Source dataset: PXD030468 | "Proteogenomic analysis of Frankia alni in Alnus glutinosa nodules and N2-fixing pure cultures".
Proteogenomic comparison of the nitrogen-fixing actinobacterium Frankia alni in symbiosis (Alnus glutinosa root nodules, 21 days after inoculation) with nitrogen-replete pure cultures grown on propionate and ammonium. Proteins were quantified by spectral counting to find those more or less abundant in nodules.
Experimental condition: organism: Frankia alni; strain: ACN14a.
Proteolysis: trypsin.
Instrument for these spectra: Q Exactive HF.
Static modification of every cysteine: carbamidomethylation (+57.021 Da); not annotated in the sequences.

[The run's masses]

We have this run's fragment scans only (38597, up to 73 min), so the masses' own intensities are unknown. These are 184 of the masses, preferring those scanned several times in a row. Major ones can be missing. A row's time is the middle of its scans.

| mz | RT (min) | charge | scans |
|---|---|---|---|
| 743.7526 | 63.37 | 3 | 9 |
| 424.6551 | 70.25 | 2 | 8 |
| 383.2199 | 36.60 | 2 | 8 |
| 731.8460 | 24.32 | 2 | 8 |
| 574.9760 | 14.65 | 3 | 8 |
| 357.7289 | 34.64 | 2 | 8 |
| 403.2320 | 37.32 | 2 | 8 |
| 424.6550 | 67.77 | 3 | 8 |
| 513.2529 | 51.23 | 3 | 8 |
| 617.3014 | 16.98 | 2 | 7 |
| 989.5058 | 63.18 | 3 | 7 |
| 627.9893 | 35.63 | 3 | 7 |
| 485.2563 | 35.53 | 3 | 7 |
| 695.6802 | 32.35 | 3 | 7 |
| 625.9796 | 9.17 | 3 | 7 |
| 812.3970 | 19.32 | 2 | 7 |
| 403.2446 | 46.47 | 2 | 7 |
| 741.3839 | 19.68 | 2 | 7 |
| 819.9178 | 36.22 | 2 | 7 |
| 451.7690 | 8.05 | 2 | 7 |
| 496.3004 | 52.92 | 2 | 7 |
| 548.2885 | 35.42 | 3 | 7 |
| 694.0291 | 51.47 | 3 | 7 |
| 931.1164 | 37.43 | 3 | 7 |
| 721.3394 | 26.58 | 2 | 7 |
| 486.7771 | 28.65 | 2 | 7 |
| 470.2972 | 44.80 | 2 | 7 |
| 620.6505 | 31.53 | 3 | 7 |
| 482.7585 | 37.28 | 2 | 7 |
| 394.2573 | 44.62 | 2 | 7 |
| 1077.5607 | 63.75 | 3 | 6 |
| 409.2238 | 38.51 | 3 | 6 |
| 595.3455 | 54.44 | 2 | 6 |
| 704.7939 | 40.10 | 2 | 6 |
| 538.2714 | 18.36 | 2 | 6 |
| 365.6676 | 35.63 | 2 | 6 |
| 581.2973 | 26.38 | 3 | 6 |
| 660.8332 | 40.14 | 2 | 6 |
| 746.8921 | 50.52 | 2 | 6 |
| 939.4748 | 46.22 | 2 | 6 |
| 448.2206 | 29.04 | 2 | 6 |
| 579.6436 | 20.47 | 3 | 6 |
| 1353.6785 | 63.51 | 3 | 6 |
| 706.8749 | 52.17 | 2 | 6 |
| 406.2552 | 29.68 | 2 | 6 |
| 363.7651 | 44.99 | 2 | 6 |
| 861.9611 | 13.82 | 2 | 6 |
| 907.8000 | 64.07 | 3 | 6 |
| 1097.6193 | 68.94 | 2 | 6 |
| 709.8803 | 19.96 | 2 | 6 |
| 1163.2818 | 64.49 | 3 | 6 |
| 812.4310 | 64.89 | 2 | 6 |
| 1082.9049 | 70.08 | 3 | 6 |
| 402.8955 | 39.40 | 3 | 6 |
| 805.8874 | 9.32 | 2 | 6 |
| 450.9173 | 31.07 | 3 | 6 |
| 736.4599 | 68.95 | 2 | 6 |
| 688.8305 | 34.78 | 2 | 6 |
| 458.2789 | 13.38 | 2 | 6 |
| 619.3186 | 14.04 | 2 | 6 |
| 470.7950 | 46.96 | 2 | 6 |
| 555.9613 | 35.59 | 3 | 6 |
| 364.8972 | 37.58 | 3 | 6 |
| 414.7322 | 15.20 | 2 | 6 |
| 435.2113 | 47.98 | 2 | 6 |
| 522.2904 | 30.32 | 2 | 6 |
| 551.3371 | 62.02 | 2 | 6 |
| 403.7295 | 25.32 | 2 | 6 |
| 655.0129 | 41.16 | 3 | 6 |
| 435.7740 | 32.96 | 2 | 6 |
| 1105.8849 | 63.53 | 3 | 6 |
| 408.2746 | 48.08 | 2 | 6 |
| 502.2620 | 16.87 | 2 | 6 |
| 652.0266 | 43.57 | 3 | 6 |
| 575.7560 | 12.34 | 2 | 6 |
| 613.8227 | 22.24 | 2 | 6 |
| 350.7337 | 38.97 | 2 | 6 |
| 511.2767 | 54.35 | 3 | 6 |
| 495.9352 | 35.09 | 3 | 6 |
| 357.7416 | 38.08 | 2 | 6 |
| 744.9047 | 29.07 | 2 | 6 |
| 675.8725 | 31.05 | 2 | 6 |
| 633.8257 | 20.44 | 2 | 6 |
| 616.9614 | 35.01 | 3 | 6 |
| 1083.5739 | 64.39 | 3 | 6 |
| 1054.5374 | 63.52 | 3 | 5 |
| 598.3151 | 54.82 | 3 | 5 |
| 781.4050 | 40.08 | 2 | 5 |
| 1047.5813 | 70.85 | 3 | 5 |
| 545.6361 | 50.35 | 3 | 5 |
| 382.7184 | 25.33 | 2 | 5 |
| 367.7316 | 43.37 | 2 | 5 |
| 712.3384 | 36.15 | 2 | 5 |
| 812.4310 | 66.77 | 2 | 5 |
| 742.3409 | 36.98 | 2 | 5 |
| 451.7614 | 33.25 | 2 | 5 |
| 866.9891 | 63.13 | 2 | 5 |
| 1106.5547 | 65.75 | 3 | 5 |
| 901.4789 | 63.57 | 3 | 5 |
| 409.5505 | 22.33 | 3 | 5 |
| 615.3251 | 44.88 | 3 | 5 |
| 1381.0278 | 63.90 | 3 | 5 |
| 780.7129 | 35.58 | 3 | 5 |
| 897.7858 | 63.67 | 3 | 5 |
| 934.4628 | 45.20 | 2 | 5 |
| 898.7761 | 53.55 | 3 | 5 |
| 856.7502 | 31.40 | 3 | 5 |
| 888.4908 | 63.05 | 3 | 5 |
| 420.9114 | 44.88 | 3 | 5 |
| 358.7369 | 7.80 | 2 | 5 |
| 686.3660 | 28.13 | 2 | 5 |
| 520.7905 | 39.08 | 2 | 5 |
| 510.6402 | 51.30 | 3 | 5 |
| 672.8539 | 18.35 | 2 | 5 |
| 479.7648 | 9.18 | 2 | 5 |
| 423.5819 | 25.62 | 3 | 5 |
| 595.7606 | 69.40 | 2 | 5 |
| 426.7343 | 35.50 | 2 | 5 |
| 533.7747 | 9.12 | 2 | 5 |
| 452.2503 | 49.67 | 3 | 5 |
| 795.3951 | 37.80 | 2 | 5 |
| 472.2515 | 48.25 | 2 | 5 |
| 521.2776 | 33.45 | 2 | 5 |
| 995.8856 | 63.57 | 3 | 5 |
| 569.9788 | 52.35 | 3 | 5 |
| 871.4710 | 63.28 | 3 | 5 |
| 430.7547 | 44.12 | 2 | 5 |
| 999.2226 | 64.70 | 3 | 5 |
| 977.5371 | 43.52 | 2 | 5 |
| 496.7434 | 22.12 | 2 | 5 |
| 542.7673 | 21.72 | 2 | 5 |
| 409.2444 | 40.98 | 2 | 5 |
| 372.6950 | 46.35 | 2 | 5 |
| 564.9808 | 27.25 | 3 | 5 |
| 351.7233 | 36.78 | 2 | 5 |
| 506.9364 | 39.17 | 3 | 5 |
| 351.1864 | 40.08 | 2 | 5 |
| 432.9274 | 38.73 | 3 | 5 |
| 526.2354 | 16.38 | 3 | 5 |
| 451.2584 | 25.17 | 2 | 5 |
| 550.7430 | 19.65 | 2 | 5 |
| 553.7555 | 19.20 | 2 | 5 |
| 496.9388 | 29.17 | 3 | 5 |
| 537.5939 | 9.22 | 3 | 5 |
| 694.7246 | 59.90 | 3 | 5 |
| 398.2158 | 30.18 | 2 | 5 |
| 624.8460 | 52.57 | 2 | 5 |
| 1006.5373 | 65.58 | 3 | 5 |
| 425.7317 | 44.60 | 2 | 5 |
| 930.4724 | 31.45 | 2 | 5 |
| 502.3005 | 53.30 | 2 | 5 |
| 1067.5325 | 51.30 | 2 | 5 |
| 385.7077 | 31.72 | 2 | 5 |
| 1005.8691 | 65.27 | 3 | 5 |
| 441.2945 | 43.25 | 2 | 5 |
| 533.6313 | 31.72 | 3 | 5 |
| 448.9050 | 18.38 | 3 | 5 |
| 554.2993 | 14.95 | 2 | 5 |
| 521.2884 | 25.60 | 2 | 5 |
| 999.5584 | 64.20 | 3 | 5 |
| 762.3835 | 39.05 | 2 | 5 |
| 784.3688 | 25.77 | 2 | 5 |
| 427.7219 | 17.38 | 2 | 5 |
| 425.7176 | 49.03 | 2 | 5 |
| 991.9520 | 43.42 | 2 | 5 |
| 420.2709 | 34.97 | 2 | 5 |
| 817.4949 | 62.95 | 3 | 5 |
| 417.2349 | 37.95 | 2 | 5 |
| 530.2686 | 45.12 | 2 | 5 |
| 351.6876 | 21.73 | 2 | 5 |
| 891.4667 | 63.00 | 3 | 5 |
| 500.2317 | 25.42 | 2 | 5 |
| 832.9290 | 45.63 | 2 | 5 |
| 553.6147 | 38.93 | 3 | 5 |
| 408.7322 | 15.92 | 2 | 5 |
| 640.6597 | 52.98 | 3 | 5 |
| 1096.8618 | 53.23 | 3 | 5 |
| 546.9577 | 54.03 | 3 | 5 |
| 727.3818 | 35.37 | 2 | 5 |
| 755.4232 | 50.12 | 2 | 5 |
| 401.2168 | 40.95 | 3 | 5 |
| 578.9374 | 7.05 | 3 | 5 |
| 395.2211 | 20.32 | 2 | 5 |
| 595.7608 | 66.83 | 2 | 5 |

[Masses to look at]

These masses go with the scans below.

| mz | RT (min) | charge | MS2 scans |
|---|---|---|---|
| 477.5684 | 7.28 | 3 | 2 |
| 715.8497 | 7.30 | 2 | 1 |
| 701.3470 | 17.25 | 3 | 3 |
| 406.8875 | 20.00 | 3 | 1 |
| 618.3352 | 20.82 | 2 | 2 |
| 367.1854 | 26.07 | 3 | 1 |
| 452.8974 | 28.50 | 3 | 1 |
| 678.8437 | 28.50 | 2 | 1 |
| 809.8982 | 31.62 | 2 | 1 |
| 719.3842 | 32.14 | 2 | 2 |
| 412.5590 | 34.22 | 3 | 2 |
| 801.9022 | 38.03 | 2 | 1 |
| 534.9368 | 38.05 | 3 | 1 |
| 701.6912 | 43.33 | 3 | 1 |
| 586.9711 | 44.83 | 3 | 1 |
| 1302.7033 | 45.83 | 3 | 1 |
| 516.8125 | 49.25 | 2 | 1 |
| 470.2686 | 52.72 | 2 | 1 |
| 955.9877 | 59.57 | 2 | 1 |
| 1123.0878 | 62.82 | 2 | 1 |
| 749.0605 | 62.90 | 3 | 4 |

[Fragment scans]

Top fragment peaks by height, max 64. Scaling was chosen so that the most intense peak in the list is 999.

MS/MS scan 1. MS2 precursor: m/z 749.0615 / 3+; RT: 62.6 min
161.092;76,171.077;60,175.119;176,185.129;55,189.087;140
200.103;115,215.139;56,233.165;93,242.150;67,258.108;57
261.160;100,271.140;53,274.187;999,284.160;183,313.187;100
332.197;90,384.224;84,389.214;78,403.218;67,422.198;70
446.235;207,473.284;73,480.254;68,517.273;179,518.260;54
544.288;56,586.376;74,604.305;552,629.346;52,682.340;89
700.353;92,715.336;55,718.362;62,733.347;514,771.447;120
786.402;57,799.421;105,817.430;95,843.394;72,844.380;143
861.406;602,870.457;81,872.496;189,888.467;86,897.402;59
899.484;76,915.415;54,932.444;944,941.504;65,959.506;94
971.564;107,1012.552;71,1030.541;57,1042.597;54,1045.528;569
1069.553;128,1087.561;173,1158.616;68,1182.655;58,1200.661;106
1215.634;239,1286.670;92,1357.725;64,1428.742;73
Peptide: STLTDSLVAAAGIIAQ(+0.98)DVAGDVR via the M+1 peak
ID confidence: 80%
Other contenders: STLTDSLVAAAGIIAQDVAGDVR via the M+2 peak 10%
Annotated peaks (first sequence): 161.09 [a2], 171.08 [b2-H2O], 175.12 [y1], 189.09 [b2], 200.10 [internal AAG], 242.15 [internal VAA], 271.14 [internal AAAG], 274.19 [y2], 284.16 [b3-H2O], 313.19 [internal VAAA], 389.21 [y3], 403.22 [b4], 422.20 [y8-NH3(2+)], 446.24 [y4], 517.27 [y5], 700.35 [b7-H2O], 718.36 [b7], 799.42 [b8-H2O], 817.43 [b8], 870.46 [b9-H2O], 888.47 [b9], 959.51 [b10], 1030.54 [b11], 1069.55 [b12-H2O], 1087.56 [b12]

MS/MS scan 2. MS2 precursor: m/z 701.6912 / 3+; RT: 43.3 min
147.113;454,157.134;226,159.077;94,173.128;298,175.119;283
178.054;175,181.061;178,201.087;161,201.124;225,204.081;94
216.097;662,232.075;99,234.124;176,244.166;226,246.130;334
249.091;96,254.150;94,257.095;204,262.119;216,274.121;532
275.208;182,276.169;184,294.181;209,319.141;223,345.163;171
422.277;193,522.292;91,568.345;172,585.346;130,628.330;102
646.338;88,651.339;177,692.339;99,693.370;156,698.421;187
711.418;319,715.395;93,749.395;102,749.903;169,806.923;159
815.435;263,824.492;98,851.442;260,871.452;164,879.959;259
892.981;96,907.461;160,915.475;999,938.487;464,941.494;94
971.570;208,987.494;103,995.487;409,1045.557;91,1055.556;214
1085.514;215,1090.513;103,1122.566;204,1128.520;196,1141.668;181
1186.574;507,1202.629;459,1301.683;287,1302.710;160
Peptide: ICAEAEKVFNQDLYFKK
ID confidence: 99%
Other contenders: none
Annotated peaks: 147.11 [y1], 201.09 [internal AE], 204.08 [internal CA-CO], 232.08 [internal CA], 234.12 [internal FN-CO], 246.13 [a2], 262.12 [internal FN], 274.12 [b2], 275.21 [y2], 276.17 [internal FK], 345.16 [b3], 422.28 [y3], 585.35 [y4], 651.34 [y10(2+)], 698.42 [y5], 715.40 [y11(2+)], 806.92 [y13-NH3(2+)], 815.44 [y13(2+)], 871.45 [y14-NH3(2+)], 879.96 [y14(2+)], 915.48 [y15(2+)], 941.49 [y7], 995.49 [y16(2+)], 1055.56 [y8], 1202.63 [y9], 1301.68 [y10]

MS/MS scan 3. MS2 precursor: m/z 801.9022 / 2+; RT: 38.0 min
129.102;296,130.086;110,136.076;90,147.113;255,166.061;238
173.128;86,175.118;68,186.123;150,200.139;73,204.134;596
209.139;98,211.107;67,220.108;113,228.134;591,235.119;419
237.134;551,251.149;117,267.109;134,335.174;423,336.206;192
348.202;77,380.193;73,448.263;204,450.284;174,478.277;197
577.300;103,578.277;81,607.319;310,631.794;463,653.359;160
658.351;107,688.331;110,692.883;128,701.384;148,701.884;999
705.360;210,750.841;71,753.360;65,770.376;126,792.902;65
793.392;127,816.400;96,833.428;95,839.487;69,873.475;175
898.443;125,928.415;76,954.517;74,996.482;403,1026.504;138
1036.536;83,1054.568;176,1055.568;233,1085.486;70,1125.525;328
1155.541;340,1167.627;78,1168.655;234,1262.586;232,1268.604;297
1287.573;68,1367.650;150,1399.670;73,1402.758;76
Peptide: LNIHEYQGAELMGK
ID confidence: 99%
Other contenders: none
Annotated peaks: 129.10 [y1-H2O], 130.09 [y1-NH3], 136.08 [imm(Y)], 147.11 [y1], 186.12 [y2-H2O], 200.14 [a2], 204.13 [y2], 211.11 [b2-NH3], 228.13 [b2], 251.15 [internal IH], 267.11 [internal HE], 335.17 [y3], 380.19 [internal IHE], 448.26 [y4], 450.28 [a4], 478.28 [b4], 577.30 [y5], 578.28 [b10(2+)], 607.32 [b5], 631.79 [y11(2+)], 688.33 [y12(2+)], 705.36 [y7], 753.36 [b6-NH3], 770.38 [b6], 792.90 [prec-H2O(2+)], 793.39 [prec-NH3(2+)], 816.40 [y8-NH3], 898.44 [b7], 996.48 [y9], 1026.50 [b9], 1125.53 [y10], 1155.54 [b10], 1262.59 [y11], 1399.67 [b12]

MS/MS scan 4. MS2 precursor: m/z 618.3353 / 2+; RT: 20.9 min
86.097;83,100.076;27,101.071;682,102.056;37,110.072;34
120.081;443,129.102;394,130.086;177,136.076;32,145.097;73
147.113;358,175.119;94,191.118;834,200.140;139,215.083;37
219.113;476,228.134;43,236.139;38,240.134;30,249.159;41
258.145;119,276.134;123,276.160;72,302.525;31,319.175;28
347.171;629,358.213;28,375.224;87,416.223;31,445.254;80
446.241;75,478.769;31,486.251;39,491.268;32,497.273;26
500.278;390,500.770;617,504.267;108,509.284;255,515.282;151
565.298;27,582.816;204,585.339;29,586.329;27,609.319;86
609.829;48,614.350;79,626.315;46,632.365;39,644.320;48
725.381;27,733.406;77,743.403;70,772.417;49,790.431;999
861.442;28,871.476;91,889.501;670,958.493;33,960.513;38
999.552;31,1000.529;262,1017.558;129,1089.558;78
Peptide: AFQVGTKEVEK
ID confidence: 99%
Other contenders: none
Annotated peaks: 101.07 [imm(Q)], 102.06 [imm(E)], 120.08 [imm(F)], 129.10 [y1-H2O], 130.09 [y1-NH3], 147.11 [y1], 191.12 [a2], 200.14 [internal QV-CO], 219.11 [b2], 228.13 [internal QV], 258.15 [y2-H2O], 276.13 [internal FQ], 319.18 [a3], 347.17 [b3], 375.22 [y3], 445.25 [y8(2+)], 446.24 [b4], 486.25 [y4-H2O], 500.28 [y9-H2O(2+)], 500.77 [y9-NH3(2+)], 504.27 [y4], 509.28 [y9(2+)], 582.82 [y10(2+)], 609.83 [prec-NH3(2+)], 614.35 [y5-H2O], 632.37 [y5], 733.41 [y6], 772.42 [y7-H2O], 790.43 [y7], 861.44 [b8], 889.50 [y8], 960.51 [b9], 999.55 [y9-H2O], 1000.53 [y9-NH3], 1017.56 [y9], 1089.56 [b10]

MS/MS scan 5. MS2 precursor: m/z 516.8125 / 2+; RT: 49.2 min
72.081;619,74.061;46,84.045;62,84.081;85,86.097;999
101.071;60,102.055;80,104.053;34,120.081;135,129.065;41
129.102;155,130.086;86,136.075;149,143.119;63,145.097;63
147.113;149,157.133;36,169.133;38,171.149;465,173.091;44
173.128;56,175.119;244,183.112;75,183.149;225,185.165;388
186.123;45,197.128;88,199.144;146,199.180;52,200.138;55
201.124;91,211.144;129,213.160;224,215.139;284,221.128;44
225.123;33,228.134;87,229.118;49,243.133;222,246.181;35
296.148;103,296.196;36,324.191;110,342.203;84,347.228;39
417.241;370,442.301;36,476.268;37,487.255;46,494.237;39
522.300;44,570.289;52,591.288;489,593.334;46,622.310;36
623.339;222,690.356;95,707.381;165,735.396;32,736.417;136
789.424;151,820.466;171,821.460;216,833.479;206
Peptide: VVPLFETVK via the M+1 peak
ID confidence: 90%
Other contenders: none
Annotated peaks: 72.08 [imm(V)], 74.06 [imm(T)], 84.05 [imm(E-H2O)], 84.08 [imm(K-NH3)], 86.10 [imm(L/I)], 102.06 [imm(E)], 120.08 [imm(F)], 129.10 [y1-H2O], 130.09 [y1-NH3], 147.11 [y1], 169.13 [internal VP-CO], 171.15 [a2], 173.13 [internal TV-CO], 183.11 [internal TV-H2O], 183.15 [internal PL-CO], 197.13 [internal VP], 199.14 [b2], 201.12 [internal TV], 211.14 [internal PL], 246.18 [y2], 296.20 [b3], 347.23 [y3], 417.24 [y7(2+)], 476.27 [y4], 487.26 [internal PLFE], 623.34 [y5], 736.42 [y6], 833.48 [y7]

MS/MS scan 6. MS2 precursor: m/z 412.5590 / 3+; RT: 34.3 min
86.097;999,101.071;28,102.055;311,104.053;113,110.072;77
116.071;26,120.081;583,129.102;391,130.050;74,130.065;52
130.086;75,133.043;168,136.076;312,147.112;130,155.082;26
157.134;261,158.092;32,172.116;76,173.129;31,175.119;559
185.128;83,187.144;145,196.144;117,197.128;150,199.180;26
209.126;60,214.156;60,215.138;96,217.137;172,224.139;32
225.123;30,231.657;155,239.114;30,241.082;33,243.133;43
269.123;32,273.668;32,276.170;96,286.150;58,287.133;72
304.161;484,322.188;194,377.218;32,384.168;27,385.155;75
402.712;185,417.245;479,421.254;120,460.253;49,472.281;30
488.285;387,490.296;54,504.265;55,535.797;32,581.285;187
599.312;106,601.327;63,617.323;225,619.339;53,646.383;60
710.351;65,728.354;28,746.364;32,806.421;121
Peptide: unknown

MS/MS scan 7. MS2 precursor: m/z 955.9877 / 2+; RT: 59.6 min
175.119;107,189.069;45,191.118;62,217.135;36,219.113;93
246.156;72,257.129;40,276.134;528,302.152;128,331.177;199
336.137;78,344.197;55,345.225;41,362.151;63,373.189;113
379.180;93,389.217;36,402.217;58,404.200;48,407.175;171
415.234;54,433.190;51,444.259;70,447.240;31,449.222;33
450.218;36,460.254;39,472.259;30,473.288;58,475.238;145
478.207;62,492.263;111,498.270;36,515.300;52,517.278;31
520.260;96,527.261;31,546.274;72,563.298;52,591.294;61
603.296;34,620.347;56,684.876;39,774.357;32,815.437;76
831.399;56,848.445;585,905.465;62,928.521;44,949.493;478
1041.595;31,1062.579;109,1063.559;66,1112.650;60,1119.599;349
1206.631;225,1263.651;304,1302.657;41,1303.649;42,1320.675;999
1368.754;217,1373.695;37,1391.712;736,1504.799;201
Peptide: AFGMLAGGSGITPMFQVAR
ID confidence: 99%
Other contenders: none
Annotated peaks: 175.12 [y1], 189.07 [internal GM], 191.12 [a2], 219.11 [b2], 246.16 [y2], 276.13 [b3], 302.15 [internal GML], 336.14 [internal FGM], 345.23 [y3], 373.19 [internal GMLA], 379.18 [a4], 407.18 [b4], 449.22 [internal FGML], 473.29 [y4], 492.26 [a5], 520.26 [b5], 563.30 [a6], 591.29 [b6], 603.30 [internal PMFQV], 620.35 [y5], 774.36 [b9-H2O], 848.45 [y7], 949.49 [y8], 1062.58 [y9], 1119.60 [y10], 1206.63 [y11], 1263.65 [y12], 1302.66 [y13-H2O], 1303.65 [y13-NH3], 1320.68 [y13], 1373.70 [y14-H2O], 1391.71 [y14], 1504.80 [y15]

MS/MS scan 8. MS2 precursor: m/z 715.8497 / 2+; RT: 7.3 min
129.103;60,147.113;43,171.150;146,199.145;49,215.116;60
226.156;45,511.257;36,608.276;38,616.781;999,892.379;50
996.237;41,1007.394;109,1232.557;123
Peptide: VVPKDHEDSNYK
ID confidence: 90%
Other contenders: none
Annotated peaks: 129.10 [y1-H2O], 147.11 [y1], 171.15 [a2], 199.15 [b2], 226.16 [internal PK], 511.26 [y4], 608.28 [y5-H2O], 616.78 [y10(2+)], 892.38 [y7], 1007.39 [y8], 1232.56 [y10]

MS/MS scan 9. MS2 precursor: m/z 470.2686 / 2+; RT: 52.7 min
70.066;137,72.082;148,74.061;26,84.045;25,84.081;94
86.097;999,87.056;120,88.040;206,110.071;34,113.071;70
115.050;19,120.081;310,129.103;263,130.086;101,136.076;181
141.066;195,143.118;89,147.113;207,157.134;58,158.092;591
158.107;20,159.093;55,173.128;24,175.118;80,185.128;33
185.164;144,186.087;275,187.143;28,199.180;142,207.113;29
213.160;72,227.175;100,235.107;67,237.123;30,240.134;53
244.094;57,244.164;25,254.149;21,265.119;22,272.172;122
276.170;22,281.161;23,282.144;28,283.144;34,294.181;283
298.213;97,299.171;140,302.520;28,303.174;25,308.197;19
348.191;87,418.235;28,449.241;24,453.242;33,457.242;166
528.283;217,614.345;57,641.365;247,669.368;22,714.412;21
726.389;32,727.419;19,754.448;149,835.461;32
Peptide: NALLSFFK
ID confidence: 75%
Other contenders: other 25%
Annotated peaks: 84.08 [imm(K-NH3)], 86.10 [imm(L/I)], 87.06 [a1], 120.08 [imm(F)], 129.10 [y1-H2O], 130.09 [y1-NH3], 147.11 [y1], 157.13 [internal AL-CO], 158.09 [a2], 185.13 [internal AL], 186.09 [b2], 199.18 [internal LL-CO], 207.11 [internal SF-CO], 227.18 [internal LL], 235.11 [internal SF], 276.17 [y2-H2O], 281.16 [b3-H2O], 282.14 [b3-NH3], 294.18 [y2], 298.21 [internal ALL], 299.17 [b3], 348.19 [internal LSF], 528.28 [y4], 641.37 [y5], 754.45 [y6]

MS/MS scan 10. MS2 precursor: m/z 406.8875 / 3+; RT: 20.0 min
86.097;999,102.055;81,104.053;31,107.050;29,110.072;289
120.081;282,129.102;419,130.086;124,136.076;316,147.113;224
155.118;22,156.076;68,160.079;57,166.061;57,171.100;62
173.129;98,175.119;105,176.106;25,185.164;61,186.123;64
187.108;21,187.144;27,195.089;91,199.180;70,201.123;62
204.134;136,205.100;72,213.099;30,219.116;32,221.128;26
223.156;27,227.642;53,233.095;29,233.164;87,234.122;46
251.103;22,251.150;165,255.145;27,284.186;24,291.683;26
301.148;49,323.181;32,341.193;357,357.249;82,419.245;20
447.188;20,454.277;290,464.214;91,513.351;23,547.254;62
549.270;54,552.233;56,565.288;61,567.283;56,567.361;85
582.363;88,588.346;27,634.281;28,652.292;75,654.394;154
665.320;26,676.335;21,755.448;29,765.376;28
Peptide: KGDYTSIIHGK
ID confidence: 99%
Other contenders: none
Annotated peaks: 86.10 [imm(L/I)], 110.07 [imm(H)], 129.10 [y1-H2O], 130.09 [y1-NH3], 136.08 [imm(Y)], 147.11 [y1], 171.10 [y3(2+)], 173.13 [internal SI-CO], 186.12 [b2], 187.11 [y2-NH3], 195.09 [internal HG], 201.12 [internal SI], 204.13 [y2], 223.16 [internal IH-CO], 227.64 [y4(2+)], 251.15 [internal IH], 284.19 [y5(2+)], 301.15 [b3], 323.18 [y3-H2O], 341.19 [y3], 447.19 [b4-NH3], 454.28 [y4], 464.21 [b4], 547.25 [b5-H2O], 567.36 [y5], 634.28 [b6-H2O], 652.29 [b6], 654.39 [y6], 765.38 [b7]

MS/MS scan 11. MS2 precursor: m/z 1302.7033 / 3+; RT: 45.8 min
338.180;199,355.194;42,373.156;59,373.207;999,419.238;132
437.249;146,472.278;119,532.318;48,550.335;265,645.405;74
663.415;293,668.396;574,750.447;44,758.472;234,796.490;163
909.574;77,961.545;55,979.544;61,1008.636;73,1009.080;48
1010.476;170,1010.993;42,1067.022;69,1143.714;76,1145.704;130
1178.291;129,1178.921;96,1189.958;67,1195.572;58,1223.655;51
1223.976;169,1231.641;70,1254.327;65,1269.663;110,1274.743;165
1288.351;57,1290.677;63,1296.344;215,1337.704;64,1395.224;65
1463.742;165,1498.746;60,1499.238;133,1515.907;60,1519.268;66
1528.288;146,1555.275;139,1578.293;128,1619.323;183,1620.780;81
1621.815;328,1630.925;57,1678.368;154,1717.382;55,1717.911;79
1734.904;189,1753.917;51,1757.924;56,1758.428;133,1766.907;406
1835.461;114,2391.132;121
Peptide: VHTVLISTQHDETVTNDEIAADLKEHVIKPVIPDK via the M+1 peak
ID confidence: 90%
Other contenders: none
Annotated peaks: 338.18 [b3], 419.24 [b4-H2O], 437.25 [b4], 472.28 [y4], 532.32 [b5-H2O], 550.34 [b5], 645.41 [b6-H2O], 663.42 [b6], 668.40 [y6], 750.45 [b7], 758.47 [y13(2+)], 796.49 [y7], 909.57 [y8], 961.55 [b9-H2O], 979.54 [b9], 1008.64 [y9], 1010.48 [b18(2+)], 1067.02 [b19(2+)], 1145.70 [y10], 1189.96 [y32(3+)], 1195.57 [b22(2+)], 1231.64 [b11], 1274.74 [y11], 1296.34 [prec-H2O(3+)], 1337.70 [y24(2+)], 1395.22 [y25(2+)], 1463.74 [y26(2+)], 1498.75 [b27(2+)], 1499.24 [b27(2+) iso1], 1515.91 [y13], 1519.27 [y27-NH3(2+)], 1555.28 [b28(2+)], 1578.29 [y28(2+)], 1619.32 [b29(2+)], 1621.82 [y29(2+)], 1630.93 [y14], 1678.37 [y30(2+)], 1717.38 [b31(2+)], 1734.90 [y31(2+)]

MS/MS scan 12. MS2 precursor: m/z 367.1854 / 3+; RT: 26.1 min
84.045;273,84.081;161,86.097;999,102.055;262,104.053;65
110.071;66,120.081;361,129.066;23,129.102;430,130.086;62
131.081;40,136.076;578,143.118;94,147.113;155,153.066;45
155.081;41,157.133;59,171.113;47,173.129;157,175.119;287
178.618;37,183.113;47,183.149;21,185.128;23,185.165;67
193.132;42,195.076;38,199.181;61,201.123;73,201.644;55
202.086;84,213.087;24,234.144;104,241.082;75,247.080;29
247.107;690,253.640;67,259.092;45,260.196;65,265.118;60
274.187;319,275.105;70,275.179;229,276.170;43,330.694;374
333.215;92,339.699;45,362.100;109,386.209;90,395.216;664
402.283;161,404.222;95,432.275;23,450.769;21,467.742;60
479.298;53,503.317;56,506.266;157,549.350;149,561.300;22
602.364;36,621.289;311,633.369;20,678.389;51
Peptide: EYEEFKVR
ID confidence: 99%
Other contenders: none
Annotated peaks: 84.05 [imm(E-H2O)], 84.08 [imm(K-NH3)], 102.06 [a1], 120.08 [imm(F)], 136.08 [imm(Y)], 175.12 [y1], 193.13 [y3-NH3(2+)], 201.64 [y3(2+)], 241.08 [internal EE-H2O], 259.09 [internal EE], 265.12 [a2], 274.19 [y2], 275.11 [b2-H2O], 275.18 [y4(2+)], 276.17 [internal FK], 330.69 [y5-H2O(2+)], 339.70 [y5(2+)], 395.22 [y6-H2O(2+)], 402.28 [y3], 404.22 [y6(2+)], 549.35 [y4], 678.39 [y5]

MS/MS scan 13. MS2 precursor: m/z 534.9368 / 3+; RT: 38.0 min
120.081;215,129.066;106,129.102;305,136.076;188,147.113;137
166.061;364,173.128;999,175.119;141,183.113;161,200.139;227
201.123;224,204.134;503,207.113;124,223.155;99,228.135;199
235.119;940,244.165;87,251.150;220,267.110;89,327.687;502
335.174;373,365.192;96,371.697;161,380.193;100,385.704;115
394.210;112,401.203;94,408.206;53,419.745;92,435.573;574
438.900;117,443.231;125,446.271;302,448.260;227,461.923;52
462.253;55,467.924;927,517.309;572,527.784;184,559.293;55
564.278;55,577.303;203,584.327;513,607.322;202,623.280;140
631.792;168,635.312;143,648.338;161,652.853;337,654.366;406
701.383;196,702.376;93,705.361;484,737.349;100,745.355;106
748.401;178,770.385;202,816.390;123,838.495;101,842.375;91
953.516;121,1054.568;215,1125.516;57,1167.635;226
The same neutral mass as scan 3, at another charge and at about the same time. The peaks in common include scan 3's y1, y2, y3, y4, y5, y7, y10 and y11(2+).
Peptide: LNIHEYQGAELMGK
ID confidence: 99%
Other contenders: none
Annotated peaks: 129.10 [y1-H2O], 136.08 [imm(Y)], 147.11 [y1], 200.14 [a2], 204.13 [y2], 228.14 [b2], 335.17 [y3], 365.19 [internal NIH], 380.19 [internal IHE], 408.21 [y8-H2O(2+)], 448.26 [y4], 559.29 [y5-H2O], 577.30 [y5], 607.32 [b5], 623.28 [y11-NH3(2+)], 631.79 [y11(2+)], 648.34 [y6], 705.36 [y7], 745.36 [y13(2+)], 770.39 [b6], 816.39 [y8-NH3], 1125.52 [y10]

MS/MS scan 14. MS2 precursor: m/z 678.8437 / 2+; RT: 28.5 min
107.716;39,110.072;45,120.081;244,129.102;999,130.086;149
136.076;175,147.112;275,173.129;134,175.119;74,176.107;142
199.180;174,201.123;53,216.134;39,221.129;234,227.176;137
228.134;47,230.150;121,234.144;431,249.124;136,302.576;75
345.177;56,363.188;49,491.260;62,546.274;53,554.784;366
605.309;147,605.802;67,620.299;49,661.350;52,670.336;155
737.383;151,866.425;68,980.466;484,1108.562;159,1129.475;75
Peptide: FTKNEFNLESK
ID confidence: 99%
Other contenders: none
Annotated peaks: 120.08 [imm(F)], 129.10 [y1-H2O], 130.09 [y1-NH3], 147.11 [y1], 216.13 [y2-H2O], 221.13 [a2], 228.13 [internal NL], 230.15 [internal TK], 234.14 [y2], 249.12 [b2], 345.18 [y3-H2O], 363.19 [y3], 491.26 [b4], 546.27 [y9-NH3(2+)], 554.78 [y9(2+)], 605.31 [y10(2+)], 620.30 [b5], 670.34 [prec-NH3(2+)], 737.38 [y6], 866.43 [y7], 980.47 [y8], 1108.56 [y9]

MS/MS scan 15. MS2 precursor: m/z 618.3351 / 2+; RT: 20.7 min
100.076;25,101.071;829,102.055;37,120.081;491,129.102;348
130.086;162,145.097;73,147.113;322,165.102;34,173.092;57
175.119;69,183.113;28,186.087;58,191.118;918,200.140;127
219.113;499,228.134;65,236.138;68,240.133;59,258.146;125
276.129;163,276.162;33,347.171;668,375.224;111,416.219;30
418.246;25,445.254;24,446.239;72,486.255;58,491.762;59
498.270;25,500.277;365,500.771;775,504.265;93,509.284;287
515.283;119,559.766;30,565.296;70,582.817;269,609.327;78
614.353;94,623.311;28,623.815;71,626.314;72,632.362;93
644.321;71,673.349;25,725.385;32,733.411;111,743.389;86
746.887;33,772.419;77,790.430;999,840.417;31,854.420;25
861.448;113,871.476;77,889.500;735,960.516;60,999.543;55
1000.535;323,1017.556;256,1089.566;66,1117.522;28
The same precursor as scan 4 and at about the same time. The peaks in common include scan 4's y5, y6, y7, y8, y8(2+), y9, y9(2+) and y10(2+).
Peptide: AFQVGTKEVEK
ID confidence: 99%
Other contenders: none
Annotated peaks: 101.07 [imm(Q)], 102.06 [imm(E)], 120.08 [imm(F)], 129.10 [y1-H2O], 130.09 [y1-NH3], 147.11 [y1], 191.12 [a2], 200.14 [internal QV-CO], 219.11 [b2], 228.13 [internal QV], 258.15 [y2-H2O], 347.17 [b3], 375.22 [y3], 418.25 [a4], 445.25 [y8(2+)], 446.24 [b4], 486.26 [y4-H2O], 500.28 [y9-H2O(2+)], 500.77 [y9-NH3(2+)], 504.27 [y4], 509.28 [y9(2+)], 582.82 [y10(2+)], 609.33 [prec-H2O(2+)], 614.35 [y5-H2O], 632.36 [y5], 733.41 [y6], 772.42 [y7-H2O], 790.43 [y7], 861.45 [b8], 889.50 [y8], 960.52 [b9], 999.54 [y9-H2O], 1000.54 [y9-NH3], 1017.56 [y9], 1089.57 [b10]

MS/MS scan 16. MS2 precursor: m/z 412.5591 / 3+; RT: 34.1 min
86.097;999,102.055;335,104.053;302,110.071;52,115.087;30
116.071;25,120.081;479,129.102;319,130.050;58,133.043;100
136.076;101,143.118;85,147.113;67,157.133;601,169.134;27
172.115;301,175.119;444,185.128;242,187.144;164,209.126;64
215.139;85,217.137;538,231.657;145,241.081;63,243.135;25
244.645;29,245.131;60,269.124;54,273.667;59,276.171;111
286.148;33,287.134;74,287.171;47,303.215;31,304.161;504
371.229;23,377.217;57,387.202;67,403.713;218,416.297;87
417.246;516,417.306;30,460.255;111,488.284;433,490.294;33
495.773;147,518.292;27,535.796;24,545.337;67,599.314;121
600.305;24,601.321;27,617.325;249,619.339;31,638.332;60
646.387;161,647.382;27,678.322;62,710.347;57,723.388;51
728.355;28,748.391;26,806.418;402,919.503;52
Peptide: FKTVE(+14.02)EAIER
ID confidence: 55%
Other contenders: other 45%
Annotated peaks: 86.10 [imm(L/I)], 102.06 [imm(E)], 120.08 [imm(F)], 157.13 [internal AI-CO], 175.12 [y1], 185.13 [internal AI], 209.13 [y3(2+)], 215.14 [internal VE(+14.02)-CO], 243.14 [internal VE(+14.02)], 244.65 [y4(2+)], 276.17 [b2], 286.15 [y2-H2O], 287.13 [y2-NH3], 304.16 [y2], 377.22 [b3], 417.25 [y3], 488.28 [y4], 535.80 [y9-H2O(2+)], 599.31 [y5-H2O], 617.33 [y5], 619.34 [b5], 748.39 [b6]

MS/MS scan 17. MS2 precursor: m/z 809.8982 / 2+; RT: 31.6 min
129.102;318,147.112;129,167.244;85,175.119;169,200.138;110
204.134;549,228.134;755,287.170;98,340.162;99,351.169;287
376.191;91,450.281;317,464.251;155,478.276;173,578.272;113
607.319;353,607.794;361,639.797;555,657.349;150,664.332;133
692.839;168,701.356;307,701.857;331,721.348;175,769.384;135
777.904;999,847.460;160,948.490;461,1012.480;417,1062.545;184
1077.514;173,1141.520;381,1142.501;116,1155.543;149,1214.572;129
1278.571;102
Compared with scan 3, the neutral mass is about 15.99 Da heavier. Shared peaks include scan 3's b2, b4, b5, b10, b10(2+), y1 and y2. Moved by the same mass: that scan's y3 to 351.17, y4 to 464.25, y7 to 721.35, y9 to 1012.48, y10 to 1141.52.
Peptide: LNIHEYQGAELM(+15.99)GK
ID confidence: 99%
Other contenders: none
Annotated peaks: 129.10 [y1-H2O], 147.11 [y1], 200.14 [a2], 204.13 [y2], 228.13 [b2], 287.17 [y3-CH4SO], 351.17 [y3], 450.28 [a4], 464.25 [y4], 478.28 [b4], 578.27 [b10(2+)], 607.32 [b5], 607.79 [y11-CH4SO(2+)], 639.80 [y11(2+)], 664.33 [y6], 721.35 [y7], 1012.48 [y9], 1077.51 [y10-CH4SO], 1141.52 [y10], 1155.54 [b10], 1214.57 [y11-CH4SO], 1278.57 [y11]

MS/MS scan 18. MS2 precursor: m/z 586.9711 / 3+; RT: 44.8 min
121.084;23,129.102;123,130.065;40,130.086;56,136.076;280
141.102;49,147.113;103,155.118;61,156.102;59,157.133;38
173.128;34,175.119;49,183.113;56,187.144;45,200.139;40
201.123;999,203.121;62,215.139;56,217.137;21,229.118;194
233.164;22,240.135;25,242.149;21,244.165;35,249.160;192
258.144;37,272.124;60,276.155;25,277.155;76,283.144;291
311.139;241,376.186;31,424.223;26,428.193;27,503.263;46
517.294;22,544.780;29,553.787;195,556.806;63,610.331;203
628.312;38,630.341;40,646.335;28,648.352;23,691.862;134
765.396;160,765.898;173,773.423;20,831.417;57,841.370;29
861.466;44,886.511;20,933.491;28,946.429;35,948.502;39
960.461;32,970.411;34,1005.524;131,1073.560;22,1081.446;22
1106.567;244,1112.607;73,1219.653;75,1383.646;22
Peptide: DIFYITGSSKEQLEK via the M+1 peak
ID confidence: 99%
Other contenders: none
Annotated peaks: 129.10 [y1-H2O], 130.09 [y1-NH3], 136.08 [imm(Y)], 147.11 [y1], 187.14 [internal IT-CO], 201.12 [a2], 215.14 [internal IT], 229.12 [b2], 242.15 [internal QL], 249.16 [internal YI-CO], 258.14 [y2-H2O], 276.16 [y2], 277.16 [internal YI], 283.14 [internal FY-CO], 311.14 [internal FY], 376.19 [b3], 424.22 [internal IFY], 503.26 [y9(2+)], 517.29 [y4], 544.78 [y10-H2O(2+)], 553.79 [y10(2+)], 610.33 [y11(2+)], 646.34 [y5], 691.86 [y12(2+)], 765.40 [y13(2+)], 765.90 [y13(2+) iso1], 861.47 [y7], 948.50 [y8], 1005.52 [y9], 1106.57 [y10], 1219.65 [y11]

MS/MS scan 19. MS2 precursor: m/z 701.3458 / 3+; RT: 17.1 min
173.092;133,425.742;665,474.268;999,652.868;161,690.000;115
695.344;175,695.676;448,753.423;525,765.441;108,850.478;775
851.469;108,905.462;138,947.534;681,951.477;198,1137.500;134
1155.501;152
Peptide: no peptide assigned

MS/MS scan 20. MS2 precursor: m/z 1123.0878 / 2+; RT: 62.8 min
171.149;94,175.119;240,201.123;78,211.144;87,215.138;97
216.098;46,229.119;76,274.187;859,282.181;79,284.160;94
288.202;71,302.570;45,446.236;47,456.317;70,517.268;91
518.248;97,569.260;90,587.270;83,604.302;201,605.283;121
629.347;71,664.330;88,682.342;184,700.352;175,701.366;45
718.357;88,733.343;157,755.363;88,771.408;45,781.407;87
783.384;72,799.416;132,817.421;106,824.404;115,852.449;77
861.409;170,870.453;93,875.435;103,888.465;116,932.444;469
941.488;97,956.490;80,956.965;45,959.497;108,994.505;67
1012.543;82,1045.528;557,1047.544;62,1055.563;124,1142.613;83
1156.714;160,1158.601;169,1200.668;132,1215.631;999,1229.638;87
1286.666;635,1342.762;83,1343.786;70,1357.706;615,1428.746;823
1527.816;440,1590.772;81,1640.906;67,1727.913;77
Peptide: STLTDSLVAAAGIIAQ(+0.98)DVAGDVR via the M+1 peak
ID confidence: 75%
Other contenders: STLTDSLVAAAGIIAQDVAGDVR via the M+2 peak 15%
Annotated peaks (first sequence): 175.12 [y1], 274.19 [y2], 284.16 [b3-H2O], 446.24 [y4], 517.27 [y5], 518.25 [b5], 587.27 [b6-H2O], 605.28 [b6], 700.35 [b7-H2O], 718.36 [b7], 799.42 [b8-H2O], 817.42 [b8], 870.45 [b9-H2O], 888.47 [b9], 941.49 [b10-H2O], 959.50 [b10], 1012.54 [b11-H2O], 1200.67 [b13], 1727.91 [b18]

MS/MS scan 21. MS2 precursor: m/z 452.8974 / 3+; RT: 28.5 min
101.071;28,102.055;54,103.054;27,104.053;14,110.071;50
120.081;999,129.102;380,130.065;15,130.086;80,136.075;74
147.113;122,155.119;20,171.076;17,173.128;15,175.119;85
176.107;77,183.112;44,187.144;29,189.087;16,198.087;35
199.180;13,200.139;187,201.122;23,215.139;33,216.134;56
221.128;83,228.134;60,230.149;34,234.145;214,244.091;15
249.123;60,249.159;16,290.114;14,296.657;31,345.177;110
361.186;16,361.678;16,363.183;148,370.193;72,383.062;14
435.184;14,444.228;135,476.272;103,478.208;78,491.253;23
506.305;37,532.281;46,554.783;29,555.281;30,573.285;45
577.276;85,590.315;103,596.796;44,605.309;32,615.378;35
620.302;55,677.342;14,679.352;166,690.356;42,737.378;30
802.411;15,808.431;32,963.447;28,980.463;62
The same neutral mass as scan 14, at another charge and at about the same time. The peaks in common include that scan's b5, y1, y2, y3, y6, y8, y9(2+) and y10(2+).
Peptide: FTKNEFNLESK
ID confidence: 99%
Other contenders: none
Annotated peaks: 102.06 [imm(E)], 120.08 [imm(F)], 129.10 [y1-H2O], 130.09 [y1-NH3], 147.11 [y1], 200.14 [internal NL-CO], 216.13 [y2-H2O], 221.13 [a2], 228.13 [internal NL], 230.15 [internal TK], 234.15 [y2], 244.09 [internal NE], 249.12 [b2], 345.18 [y3-H2O], 363.18 [y3], 370.19 [y9(3+)], 476.27 [y4], 491.25 [b4], 554.78 [y9(2+)], 555.28 [y9(2+) iso1], 573.29 [y5-NH3], 590.32 [y5], 605.31 [y10(2+)], 620.30 [b5], 737.38 [y6], 963.45 [y8-NH3], 980.46 [y8]

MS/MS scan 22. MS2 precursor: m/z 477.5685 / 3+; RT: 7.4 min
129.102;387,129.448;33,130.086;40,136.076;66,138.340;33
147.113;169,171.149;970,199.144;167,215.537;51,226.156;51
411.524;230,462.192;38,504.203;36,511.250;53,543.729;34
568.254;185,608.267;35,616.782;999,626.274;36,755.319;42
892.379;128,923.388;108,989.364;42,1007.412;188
Same neutral mass as scan 8, at another charge and at about the same time. Recurring here: scan 8's b2, y1, y4, y7, y8 and y10(2+).
Peptide: VVPKDHEDSNYK
ID confidence: 99%
Other contenders: none
Annotated peaks: 129.10 [y1-H2O], 130.09 [y1-NH3], 136.08 [imm(Y)], 147.11 [y1], 171.15 [a2], 199.14 [b2], 226.16 [internal PK], 411.52 [y10(3+)], 504.20 [y8(2+)], 511.25 [y4], 568.25 [y9(2+)], 608.27 [y5-H2O], 616.78 [y10(2+)], 626.27 [y5], 755.32 [y6], 892.38 [y7], 1007.41 [y8]

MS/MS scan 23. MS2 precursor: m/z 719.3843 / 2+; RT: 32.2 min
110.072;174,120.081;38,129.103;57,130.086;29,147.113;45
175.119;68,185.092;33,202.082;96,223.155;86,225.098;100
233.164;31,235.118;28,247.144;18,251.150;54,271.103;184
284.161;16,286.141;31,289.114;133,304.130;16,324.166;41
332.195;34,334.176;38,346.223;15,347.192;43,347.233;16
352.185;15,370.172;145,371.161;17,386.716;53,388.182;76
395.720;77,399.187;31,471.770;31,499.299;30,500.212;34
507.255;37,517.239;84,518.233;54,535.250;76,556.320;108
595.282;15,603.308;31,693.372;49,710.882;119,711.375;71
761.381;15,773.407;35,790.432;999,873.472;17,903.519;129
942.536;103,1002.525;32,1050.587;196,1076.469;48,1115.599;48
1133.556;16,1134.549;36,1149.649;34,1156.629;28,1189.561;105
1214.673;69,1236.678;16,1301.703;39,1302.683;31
Peptide: SNSVFIPHGPGAVR
ID confidence: 99%
Other contenders: none
Annotated peaks: 110.07 [imm(H)], 120.08 [imm(F)], 175.12 [y1], 202.08 [b2], 235.12 [internal PH], 247.14 [internal VF], 271.10 [b3-H2O], 289.11 [b3], 334.18 [internal SVF], 347.19 [y7(2+)], 370.17 [b4-H2O], 371.16 [b4-NH3], 388.18 [b4], 395.72 [y8(2+)], 499.30 [y5], 507.26 [a5], 517.24 [b5-H2O], 535.25 [b5], 556.32 [y6], 693.37 [y7], 773.41 [y8-NH3], 790.43 [y8], 903.52 [y9], 1050.59 [y10], 1149.65 [y11], 1236.68 [y12]

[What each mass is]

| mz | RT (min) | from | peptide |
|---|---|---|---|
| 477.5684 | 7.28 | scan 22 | VVPKDHEDSNYK |
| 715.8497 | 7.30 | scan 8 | VVPKDHEDSNYK |
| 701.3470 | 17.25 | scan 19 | no label |
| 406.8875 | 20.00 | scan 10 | KGDYTSIIHGK |
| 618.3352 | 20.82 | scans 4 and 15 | AFQVGTKEVEK |
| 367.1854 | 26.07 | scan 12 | EYEEFKVR |
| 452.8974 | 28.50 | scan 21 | FTKNEFNLESK |
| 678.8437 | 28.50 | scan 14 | FTKNEFNLESK |
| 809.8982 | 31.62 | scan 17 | LNIHEYQGAELM(+15.99)GK |
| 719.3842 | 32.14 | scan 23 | SNSVFIPHGPGAVR |
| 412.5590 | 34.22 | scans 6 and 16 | FKTVE(+14.02)EAIER (uncertain) |
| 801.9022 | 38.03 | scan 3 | LNIHEYQGAELMGK |
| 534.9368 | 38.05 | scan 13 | LNIHEYQGAELMGK |
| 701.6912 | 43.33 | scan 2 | ICAEAEKVFNQDLYFKK |
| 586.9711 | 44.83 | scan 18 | DIFYITGSSKEQLEK via the M+1 peak |
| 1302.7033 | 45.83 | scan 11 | VHTVLISTQHDETVTNDEIAADLKEHVIKPVIPDK via the M+1 peak |
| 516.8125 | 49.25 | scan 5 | VVPLFETVK via the M+1 peak |
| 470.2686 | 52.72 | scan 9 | NALLSFFK (uncertain) |
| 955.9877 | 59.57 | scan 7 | AFGMLAGGSGITPMFQVAR |
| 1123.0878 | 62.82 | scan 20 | STLTDSLVAAAGIIAQ(+0.98)DVAGDVR via the M+1 peak (uncertain) |
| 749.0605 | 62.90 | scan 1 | STLTDSLVAAAGIIAQ(+0.98)DVAGDVR via the M+1 peak (uncertain) |